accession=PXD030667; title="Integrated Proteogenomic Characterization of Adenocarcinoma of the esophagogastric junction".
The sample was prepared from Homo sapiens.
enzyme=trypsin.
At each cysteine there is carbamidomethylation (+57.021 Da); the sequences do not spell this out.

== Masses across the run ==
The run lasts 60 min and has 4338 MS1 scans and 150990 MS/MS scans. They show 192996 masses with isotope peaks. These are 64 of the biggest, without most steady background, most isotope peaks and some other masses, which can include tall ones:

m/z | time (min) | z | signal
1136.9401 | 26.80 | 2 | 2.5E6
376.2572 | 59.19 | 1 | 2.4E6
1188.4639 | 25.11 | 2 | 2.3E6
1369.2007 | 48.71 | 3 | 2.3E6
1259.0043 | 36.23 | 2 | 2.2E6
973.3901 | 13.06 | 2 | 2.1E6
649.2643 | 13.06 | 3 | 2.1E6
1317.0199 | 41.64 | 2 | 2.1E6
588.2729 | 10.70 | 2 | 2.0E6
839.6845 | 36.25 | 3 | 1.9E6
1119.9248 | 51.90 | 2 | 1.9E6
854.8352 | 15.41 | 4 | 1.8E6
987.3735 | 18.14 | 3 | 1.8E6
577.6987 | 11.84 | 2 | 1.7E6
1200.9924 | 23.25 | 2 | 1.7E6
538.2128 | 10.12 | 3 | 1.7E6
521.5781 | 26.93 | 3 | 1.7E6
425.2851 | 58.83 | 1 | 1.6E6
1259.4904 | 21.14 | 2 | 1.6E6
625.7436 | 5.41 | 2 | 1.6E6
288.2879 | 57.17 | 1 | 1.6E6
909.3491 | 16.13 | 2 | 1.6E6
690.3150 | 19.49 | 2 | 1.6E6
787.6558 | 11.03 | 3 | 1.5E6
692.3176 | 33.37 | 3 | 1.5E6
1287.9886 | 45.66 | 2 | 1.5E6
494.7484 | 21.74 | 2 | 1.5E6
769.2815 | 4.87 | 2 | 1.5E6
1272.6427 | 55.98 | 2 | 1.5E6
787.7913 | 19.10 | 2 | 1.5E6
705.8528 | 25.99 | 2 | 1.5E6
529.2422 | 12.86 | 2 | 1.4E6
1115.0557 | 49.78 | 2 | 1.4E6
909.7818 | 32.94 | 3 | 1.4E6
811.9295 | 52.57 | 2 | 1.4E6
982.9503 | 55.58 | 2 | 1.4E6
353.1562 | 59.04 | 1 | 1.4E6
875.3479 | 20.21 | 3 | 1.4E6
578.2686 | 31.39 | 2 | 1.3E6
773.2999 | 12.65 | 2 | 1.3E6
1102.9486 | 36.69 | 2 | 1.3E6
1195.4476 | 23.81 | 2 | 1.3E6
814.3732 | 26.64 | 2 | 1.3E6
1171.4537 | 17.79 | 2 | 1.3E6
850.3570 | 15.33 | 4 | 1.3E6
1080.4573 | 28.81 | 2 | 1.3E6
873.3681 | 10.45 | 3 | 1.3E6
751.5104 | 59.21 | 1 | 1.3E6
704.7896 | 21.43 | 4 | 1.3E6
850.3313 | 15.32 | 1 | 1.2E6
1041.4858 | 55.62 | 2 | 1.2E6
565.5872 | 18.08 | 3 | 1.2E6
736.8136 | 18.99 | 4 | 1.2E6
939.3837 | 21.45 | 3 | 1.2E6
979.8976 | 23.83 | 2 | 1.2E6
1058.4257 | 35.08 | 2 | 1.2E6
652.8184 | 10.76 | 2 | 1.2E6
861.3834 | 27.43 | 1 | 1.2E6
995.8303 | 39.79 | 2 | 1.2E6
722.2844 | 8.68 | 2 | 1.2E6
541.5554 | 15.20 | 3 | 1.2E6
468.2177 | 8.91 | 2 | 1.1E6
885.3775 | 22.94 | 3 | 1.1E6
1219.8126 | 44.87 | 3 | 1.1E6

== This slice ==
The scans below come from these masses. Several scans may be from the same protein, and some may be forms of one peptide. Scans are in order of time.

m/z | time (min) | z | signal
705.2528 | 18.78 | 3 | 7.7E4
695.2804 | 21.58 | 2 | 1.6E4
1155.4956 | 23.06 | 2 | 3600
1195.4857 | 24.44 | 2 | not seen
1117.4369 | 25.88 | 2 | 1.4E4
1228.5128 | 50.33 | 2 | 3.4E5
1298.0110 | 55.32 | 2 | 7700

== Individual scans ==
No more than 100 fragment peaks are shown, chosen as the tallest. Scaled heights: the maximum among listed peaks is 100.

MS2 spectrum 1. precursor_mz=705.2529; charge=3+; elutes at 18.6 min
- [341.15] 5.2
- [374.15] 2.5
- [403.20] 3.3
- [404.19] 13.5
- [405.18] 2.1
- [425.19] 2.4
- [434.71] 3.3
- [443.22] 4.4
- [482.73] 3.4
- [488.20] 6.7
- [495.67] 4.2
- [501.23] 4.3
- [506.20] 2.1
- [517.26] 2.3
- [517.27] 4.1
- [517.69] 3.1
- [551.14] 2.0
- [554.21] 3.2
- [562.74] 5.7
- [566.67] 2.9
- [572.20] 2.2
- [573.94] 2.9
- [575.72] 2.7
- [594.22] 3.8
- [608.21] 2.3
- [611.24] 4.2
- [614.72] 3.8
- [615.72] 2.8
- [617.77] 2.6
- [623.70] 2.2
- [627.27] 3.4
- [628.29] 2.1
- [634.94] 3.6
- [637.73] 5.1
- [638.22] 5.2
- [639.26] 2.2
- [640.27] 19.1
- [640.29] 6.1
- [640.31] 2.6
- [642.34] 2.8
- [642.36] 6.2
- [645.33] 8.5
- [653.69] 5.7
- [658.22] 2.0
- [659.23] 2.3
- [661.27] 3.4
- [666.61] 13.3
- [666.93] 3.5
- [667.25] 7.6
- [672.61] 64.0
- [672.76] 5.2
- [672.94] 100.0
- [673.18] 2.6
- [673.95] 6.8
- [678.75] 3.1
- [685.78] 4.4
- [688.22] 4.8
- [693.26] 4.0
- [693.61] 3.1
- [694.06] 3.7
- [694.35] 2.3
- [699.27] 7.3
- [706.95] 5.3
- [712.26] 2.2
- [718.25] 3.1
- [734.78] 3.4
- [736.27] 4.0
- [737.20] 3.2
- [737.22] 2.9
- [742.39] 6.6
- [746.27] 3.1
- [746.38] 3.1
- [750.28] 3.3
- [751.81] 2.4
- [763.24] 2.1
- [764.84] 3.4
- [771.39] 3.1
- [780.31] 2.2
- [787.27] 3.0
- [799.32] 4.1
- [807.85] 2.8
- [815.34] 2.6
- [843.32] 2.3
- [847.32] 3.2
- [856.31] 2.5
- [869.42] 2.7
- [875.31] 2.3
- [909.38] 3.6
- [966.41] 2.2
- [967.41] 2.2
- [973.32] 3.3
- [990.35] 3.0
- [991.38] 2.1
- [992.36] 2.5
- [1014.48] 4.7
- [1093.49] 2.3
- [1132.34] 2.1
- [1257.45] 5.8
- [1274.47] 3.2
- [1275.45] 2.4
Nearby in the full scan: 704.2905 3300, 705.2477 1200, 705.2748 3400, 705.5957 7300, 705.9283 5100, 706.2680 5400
Possible peptides: unidentified

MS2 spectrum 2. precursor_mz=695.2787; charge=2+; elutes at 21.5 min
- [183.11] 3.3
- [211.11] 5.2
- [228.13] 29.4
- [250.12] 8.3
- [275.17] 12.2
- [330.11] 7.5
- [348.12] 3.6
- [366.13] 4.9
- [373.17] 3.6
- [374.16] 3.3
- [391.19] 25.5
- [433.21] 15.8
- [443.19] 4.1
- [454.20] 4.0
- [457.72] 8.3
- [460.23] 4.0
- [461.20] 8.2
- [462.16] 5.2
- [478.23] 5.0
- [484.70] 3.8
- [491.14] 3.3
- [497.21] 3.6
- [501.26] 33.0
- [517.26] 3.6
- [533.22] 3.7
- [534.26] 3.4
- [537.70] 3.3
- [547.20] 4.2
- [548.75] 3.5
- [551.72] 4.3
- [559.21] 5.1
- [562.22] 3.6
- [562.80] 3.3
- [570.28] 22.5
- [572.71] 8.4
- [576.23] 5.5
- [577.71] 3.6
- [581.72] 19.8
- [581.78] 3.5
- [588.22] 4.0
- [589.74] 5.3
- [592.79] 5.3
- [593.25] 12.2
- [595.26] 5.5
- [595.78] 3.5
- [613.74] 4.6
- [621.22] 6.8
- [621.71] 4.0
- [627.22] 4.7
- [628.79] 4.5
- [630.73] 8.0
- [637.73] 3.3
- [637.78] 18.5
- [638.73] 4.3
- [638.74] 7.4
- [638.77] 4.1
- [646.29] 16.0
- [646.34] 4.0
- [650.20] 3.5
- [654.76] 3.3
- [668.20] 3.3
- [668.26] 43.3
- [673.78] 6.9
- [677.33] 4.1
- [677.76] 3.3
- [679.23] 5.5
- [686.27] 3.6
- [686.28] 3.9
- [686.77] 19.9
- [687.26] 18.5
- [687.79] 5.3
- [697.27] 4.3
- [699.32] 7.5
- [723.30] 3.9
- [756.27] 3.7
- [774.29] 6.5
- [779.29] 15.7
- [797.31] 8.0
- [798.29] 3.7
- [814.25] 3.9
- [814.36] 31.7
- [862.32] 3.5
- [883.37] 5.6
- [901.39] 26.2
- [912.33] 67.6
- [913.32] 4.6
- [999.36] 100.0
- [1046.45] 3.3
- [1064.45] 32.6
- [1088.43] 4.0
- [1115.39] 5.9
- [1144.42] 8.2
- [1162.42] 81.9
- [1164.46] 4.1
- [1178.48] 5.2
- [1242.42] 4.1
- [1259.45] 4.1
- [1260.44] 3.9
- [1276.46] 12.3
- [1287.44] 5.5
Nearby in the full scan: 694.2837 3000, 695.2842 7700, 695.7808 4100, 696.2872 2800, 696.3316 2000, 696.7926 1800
Possible peptides:
1. LNYSDES(+79.97)PEAGK [near certain]
What each peak is: b2-NH3 (211.11), b2 (228.13), y3 (275.17), internal YSD-H2O (348.12), internal YSD (366.13), b3 (391.19), b4-H2O (460.23), b4-NH3 (461.20), b4 (478.23), y5 (501.26), y6-H3PO4 (570.28), y10-H2O^2 (572.71), b5-NH3 (576.23), y10^2 (581.72), y11-H3PO4^2 (589.74), b5 (593.25), y11^2 (638.74), prec-H3PO4^2 (646.29), y6 (668.26), prec-H2O^2 (686.28), prec-NH3^2 (686.77), y7-H3PO4 (699.32), y7-H2O (779.29), y7 (797.31), y8-H3PO4 (814.36), y9-H3PO4 (901.39), y8 (912.33), y9 (999.36), y10-H3PO4 (1064.45), b10-H3PO4 (1088.43), b9 (1115.39), y10-H2O (1144.42), y10 (1162.42), y11-H3PO4 (1178.48), y11-NH3 (1259.45), y11 (1276.46)

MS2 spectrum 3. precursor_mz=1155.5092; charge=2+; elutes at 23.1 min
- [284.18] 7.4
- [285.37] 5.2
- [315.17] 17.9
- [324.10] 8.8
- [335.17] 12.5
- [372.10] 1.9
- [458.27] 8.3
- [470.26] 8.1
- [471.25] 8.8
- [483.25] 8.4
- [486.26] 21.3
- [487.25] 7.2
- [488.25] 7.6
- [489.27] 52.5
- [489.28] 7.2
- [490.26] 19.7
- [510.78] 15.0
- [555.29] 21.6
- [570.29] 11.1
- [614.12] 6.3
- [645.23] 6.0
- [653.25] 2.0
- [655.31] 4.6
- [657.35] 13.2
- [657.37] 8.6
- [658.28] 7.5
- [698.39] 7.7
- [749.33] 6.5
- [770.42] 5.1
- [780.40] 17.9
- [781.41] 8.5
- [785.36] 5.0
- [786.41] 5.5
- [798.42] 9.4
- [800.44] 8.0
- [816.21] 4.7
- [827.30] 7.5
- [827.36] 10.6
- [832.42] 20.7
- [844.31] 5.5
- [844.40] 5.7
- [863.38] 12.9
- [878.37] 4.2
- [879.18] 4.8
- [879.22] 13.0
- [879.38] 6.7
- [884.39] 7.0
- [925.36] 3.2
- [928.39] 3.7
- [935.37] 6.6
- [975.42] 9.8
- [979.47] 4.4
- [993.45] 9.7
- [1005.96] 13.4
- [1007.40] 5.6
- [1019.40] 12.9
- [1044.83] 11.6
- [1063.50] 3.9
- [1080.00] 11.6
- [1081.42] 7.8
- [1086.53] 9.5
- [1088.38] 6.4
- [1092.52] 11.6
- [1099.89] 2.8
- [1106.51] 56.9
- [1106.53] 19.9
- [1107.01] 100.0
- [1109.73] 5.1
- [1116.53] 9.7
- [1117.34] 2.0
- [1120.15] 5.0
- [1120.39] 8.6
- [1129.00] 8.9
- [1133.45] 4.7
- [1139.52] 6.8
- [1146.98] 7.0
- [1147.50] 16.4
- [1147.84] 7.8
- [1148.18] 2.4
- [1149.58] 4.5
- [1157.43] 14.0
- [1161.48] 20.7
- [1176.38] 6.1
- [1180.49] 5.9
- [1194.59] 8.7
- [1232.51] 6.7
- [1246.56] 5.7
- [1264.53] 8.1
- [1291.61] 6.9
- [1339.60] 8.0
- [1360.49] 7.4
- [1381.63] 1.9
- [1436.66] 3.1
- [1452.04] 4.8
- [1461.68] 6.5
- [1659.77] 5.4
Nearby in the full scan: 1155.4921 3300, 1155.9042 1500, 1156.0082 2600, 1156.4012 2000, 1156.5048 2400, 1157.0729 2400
Possible peptides:
1. RESIS(+79.97)PQPADSACSSPAPSTGK [very likely]
What each peak is: y5-H2O (471.25), b4 (486.26), y5 (489.27), b5-H3PO4 (555.29), b5 (653.25), y7 (657.35), b7-H3PO4 (780.40), b7 (878.37), b8 (975.42), b10-H3PO4 (1063.50), prec-H3PO4^2 (1106.51), prec-H3PO4^2 13C (1107.01), prec-NH3^2 (1146.98), b10 (1161.48), y13 (1264.53), b13-H3PO4 (1381.63)

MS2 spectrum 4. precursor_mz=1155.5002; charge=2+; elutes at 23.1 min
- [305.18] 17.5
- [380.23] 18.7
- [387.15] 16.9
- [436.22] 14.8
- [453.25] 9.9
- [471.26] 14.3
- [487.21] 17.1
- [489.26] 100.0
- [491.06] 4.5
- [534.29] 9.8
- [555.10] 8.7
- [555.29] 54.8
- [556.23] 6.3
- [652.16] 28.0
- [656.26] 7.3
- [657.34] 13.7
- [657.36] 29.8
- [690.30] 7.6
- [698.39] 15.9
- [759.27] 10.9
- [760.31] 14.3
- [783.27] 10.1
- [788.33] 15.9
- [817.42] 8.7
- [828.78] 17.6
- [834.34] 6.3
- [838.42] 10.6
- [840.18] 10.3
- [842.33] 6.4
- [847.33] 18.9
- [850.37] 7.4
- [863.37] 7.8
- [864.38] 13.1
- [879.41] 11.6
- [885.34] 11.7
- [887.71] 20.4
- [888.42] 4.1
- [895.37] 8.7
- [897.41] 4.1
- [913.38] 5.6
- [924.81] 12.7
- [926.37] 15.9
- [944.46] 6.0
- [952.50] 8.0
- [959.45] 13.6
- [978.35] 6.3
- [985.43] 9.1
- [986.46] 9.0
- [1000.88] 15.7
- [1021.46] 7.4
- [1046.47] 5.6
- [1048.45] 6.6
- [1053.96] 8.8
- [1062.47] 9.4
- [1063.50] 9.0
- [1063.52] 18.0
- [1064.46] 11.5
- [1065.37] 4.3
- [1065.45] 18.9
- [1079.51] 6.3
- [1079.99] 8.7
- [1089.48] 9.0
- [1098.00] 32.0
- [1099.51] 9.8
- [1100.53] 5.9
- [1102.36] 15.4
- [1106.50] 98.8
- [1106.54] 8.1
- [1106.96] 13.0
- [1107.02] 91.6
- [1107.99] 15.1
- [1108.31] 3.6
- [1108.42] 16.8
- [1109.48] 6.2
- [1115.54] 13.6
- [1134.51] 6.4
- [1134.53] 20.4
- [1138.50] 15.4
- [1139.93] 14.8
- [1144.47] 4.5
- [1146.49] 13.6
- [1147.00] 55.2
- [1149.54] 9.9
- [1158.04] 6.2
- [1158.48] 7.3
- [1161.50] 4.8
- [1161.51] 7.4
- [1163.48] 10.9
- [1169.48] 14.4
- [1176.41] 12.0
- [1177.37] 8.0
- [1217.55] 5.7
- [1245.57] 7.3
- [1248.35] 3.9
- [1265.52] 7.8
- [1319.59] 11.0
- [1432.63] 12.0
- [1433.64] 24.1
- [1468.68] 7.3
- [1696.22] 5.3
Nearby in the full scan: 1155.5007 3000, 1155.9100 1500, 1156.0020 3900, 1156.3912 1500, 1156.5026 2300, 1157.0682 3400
The same precursor as scan 3 and at about the same time. The peaks in common include that scan's b10, y5 and y7.
Possible peptides:
1. RESIS(+79.97)PQPADSACSSPAPSTGK [very likely]
What each peak is: y3 (305.18), y5-H2O (471.26), y5 (489.26), b5-H3PO4 (555.29), y7 (657.36), b9 (1046.47), b20^2 (1053.96), y11 (1062.47), b10-H3PO4 (1063.52), prec-H3PO4^2 (1106.54), b10-NH3 (1144.47), prec-H2O^2 (1146.49), prec-NH3^2 (1147.00), y12 (1149.54), b10 (1161.50), b12 (1319.59), y15 (1432.63), b14-H3PO4 (1468.68)

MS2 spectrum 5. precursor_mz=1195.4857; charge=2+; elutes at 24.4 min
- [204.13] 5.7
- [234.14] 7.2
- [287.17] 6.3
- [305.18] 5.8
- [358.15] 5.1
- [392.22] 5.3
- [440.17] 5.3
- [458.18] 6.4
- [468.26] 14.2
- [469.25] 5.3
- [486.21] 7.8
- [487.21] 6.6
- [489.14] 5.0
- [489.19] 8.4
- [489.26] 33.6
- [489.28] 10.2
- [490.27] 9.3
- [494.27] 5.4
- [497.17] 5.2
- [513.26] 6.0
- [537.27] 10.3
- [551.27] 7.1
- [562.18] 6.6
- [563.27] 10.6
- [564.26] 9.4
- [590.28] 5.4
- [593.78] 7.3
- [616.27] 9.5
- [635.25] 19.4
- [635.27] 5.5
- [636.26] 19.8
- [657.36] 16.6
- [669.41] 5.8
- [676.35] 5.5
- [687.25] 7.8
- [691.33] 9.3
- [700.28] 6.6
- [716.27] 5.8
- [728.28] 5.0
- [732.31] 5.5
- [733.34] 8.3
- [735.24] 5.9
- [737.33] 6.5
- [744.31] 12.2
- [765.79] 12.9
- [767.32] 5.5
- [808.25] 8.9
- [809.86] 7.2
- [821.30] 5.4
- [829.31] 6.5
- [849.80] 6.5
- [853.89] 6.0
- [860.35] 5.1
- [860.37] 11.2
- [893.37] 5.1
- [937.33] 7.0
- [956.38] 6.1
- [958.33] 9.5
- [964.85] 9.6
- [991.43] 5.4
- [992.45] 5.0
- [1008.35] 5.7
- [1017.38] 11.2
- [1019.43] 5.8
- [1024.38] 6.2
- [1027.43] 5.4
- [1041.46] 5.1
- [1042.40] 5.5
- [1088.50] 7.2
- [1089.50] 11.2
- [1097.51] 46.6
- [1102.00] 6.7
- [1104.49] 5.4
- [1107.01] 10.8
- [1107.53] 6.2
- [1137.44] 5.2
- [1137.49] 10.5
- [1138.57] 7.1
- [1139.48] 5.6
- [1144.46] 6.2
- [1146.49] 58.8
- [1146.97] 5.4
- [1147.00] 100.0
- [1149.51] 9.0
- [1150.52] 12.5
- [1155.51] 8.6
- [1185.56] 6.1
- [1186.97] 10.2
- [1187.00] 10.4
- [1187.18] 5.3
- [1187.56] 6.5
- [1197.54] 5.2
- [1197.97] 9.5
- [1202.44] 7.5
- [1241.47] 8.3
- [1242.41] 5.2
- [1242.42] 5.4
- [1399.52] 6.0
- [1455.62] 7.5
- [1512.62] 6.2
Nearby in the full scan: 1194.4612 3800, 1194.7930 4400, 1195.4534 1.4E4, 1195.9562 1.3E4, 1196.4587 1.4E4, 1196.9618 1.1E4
Against scan 3, the neutral mass is about 79.95 Da heavier. The peaks in common include that scan's y5 and y7. Shifted by that mass: that scan's b7 to 958.33.
Possible peptides:
1. RES(+79.97)IS(+79.97)PQPADSACSSPAPSTGK [very likely]
What each peak is: y2 (204.13), y3-H2O (287.17), y3 (305.18), b4-H3PO4 (468.26), y5 (489.26), b5-H3PO4 (635.25), y7 (657.36), b12^2 (700.28), b6-H3PO4 (732.31), b7-H3PO4 (860.37), b7 (958.33), y10 (991.43), prec-H3PO4^2 (1146.49), prec-H3PO4^2 13C (1147.00), y12 (1149.51), y12 13C (1150.52), prec-NH3^2 (1186.97), b10 (1241.47), b12 (1399.52)

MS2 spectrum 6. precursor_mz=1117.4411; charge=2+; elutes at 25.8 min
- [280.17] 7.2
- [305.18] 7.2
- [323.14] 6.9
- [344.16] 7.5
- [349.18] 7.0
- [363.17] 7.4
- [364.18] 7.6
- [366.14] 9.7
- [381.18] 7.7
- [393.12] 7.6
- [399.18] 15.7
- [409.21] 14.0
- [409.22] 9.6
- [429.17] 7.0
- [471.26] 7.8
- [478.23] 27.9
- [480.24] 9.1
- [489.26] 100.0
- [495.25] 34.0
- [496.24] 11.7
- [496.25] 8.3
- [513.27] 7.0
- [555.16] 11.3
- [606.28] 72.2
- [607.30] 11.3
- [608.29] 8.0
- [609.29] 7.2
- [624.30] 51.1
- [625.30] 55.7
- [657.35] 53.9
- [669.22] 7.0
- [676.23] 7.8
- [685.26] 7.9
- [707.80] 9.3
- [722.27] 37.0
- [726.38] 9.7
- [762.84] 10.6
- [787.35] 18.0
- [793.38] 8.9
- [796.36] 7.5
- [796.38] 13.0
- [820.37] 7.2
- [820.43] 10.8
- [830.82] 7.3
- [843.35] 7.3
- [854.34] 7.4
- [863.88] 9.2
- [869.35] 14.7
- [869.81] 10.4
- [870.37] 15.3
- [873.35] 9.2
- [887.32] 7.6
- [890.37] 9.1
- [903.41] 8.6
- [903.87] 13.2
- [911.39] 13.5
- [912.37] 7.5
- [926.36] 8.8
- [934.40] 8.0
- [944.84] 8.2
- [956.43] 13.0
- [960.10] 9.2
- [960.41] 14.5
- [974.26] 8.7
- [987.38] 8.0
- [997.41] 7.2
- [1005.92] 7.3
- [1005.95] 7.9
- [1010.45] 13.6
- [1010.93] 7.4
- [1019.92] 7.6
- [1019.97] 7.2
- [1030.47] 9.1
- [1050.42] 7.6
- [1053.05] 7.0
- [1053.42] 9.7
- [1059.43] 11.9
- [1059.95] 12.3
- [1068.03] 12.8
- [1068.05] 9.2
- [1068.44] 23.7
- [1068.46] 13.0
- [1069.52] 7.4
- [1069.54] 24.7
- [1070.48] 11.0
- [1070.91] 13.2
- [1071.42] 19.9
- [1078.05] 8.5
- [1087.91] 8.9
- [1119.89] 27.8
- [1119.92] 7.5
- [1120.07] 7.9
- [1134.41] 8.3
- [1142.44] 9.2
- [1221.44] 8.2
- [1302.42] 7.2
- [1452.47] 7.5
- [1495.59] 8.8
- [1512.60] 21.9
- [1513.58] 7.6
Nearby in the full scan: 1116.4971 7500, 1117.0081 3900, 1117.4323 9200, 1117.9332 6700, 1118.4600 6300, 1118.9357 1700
Compared with scan 4, the neutral mass is about 76.12 Da lighter. Shared peaks include that scan's y3, y5 and y7.
Possible peptides:
1. ESIS(+79.97)PQPADSACSS(+79.97)PAPSTGK [very likely]
What each peak is: y3 (305.18), internal S(+79.97)PQ (393.12), b4-H3PO4 (399.18), y5-H2O (471.26), y5 (489.26), b5-H3PO4 (496.24), b6-H3PO4 (624.30), y7 (657.35), b6 (722.27), y8-H3PO4 (726.38), y17-H3PO4^2 (820.37), y17^2 (869.35), b8-NH3 (873.35), b8 (890.37), y18-H3PO4^2 (903.87), y9 (911.39), y19-H3PO4^2 (960.41), b9-H2O (987.38), prec-H3PO4^2 (1068.46), y10 (1071.42), y11 (1142.44), y15-NH3 (1495.59), y15 (1512.60)

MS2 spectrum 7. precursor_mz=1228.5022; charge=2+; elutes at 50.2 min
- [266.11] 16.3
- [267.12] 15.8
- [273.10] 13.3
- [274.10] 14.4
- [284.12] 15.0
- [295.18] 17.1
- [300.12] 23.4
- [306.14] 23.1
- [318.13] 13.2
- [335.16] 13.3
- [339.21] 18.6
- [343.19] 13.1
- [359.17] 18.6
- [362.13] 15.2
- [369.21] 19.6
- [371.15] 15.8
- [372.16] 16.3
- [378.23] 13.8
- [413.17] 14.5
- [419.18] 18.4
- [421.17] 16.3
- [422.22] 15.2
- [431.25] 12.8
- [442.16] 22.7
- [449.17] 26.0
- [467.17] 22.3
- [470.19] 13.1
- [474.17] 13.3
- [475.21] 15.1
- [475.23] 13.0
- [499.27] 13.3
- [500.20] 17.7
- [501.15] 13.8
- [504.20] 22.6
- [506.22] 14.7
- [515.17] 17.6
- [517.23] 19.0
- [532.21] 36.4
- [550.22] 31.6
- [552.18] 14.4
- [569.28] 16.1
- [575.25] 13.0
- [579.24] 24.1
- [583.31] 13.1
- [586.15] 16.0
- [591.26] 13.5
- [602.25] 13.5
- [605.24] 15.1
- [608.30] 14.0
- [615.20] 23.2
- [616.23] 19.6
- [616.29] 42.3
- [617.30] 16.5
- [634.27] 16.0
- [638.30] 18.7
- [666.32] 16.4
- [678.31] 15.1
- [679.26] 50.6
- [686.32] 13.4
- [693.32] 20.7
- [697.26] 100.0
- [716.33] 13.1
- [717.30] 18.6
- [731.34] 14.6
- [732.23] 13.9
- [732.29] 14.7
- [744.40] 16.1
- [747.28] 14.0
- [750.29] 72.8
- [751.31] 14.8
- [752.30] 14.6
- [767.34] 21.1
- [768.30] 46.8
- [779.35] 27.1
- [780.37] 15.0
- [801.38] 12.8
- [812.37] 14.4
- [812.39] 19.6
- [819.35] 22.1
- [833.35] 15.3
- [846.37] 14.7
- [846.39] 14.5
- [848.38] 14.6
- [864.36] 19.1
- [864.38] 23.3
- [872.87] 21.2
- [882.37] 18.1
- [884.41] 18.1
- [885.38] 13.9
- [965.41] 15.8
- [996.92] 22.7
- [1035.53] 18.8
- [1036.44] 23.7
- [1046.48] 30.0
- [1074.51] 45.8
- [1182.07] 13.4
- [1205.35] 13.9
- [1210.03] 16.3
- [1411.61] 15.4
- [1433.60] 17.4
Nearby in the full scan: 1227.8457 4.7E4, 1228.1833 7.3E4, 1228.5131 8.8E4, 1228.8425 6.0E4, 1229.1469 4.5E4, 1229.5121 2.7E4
Possible peptides:
1. DTYSTEAPLGEGTEQYVNS(+79.97)ISD [likely]
2. DTYSTEAPLGEGTEQYVNSIS(+79.97)D [long shot]
The site of the modification is ambiguous.
What each peak is (top candidate): b3-H2O (362.13), internal EQY (421.17), b4-H2O (449.17), b4 (467.17), y4 (501.15), y5-H3PO4 (517.23), b5-H2O (550.22), y5 (615.20), y6-H3PO4 (616.29), b6-H2O (679.26), b6 (697.26), b7-H2O (750.29), b7 (768.30), y7-H3PO4 (779.35), y9-H3PO4 (1036.44), b14-H2O (1433.60)

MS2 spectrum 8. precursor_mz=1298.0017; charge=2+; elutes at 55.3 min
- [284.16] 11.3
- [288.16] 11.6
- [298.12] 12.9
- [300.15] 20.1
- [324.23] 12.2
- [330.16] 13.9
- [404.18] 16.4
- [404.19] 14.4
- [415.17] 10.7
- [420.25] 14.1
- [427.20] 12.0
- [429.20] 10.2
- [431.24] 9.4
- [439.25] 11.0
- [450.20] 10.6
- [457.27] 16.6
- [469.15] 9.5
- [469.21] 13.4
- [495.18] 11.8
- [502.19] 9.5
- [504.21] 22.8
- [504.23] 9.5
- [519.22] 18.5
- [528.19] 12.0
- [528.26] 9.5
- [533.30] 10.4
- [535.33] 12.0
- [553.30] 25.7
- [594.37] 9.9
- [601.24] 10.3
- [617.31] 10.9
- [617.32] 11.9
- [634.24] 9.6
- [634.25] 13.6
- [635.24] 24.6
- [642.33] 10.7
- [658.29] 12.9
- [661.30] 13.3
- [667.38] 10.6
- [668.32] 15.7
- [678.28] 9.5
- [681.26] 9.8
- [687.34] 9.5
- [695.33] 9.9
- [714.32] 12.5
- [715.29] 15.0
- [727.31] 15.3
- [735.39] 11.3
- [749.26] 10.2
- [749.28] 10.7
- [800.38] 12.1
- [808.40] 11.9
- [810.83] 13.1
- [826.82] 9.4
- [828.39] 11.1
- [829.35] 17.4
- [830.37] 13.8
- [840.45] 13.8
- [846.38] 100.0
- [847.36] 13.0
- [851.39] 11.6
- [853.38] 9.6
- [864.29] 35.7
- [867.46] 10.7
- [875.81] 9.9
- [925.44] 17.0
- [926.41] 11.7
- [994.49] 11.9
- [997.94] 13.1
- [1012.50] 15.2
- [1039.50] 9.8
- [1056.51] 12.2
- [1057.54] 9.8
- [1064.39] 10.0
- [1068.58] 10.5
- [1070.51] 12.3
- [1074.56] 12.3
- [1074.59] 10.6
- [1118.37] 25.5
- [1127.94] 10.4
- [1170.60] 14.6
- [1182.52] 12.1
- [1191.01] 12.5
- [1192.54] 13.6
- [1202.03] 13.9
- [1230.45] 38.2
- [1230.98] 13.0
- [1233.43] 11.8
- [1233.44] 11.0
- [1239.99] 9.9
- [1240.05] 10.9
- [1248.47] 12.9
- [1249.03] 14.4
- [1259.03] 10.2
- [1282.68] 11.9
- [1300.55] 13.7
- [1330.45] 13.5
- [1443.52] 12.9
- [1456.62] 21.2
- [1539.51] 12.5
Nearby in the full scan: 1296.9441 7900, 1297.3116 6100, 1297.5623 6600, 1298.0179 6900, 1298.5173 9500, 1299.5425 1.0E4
Possible peptides:
1. TSLSDLNDPIILS(+79.97)S(+79.97)DDDDDNDR [very likely]
What each peak is: b3-H2O (284.16), internal SLS (288.16), internal PII (324.23), y3 (404.19), internal DPII (439.25), y4-NH3 (502.19), b5 (504.23), y4 (519.22), b6 (617.32), y5 (634.24), b7-NH3 (714.32), y6 (749.28), b8-NH3 (829.35), b8 (846.38), y7 (864.29), b9-H2O (925.44), b9-NH3 (926.41), b10-NH3 (1039.50), b10 (1056.51), prec-H3PO4^2 (1249.03), b12 (1282.68), y12 (1539.51)

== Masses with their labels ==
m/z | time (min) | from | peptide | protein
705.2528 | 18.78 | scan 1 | unassigned | -
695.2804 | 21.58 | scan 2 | LNYSDES(+79.97)PEAGK | SENP6
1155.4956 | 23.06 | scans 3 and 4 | RESIS(+79.97)PQPADSACSSPAPSTGK | SENP6
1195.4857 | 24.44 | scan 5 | RES(+79.97)IS(+79.97)PQPADSACSSPAPSTGK | SENP6
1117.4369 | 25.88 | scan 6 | ESIS(+79.97)PQPADSACSS(+79.97)PAPSTGK | SENP6
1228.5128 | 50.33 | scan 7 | DTYSTEAPLGEGTEQYVNS(+79.97)ISD (site uncertain) | SENP6
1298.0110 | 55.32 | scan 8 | TSLSDLNDPIILS(+79.97)S(+79.97)DDDDDNDR | SENP6

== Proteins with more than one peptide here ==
- Scans 2, 3, 4, 5, 6, 7 and 8: 5 peptides of Sentrin-specific protease 6 (SENP6, Q9GZR1). These scans cover residues 323-344, 348-369, 913-924 and 1091-1112 of its 1112 residues.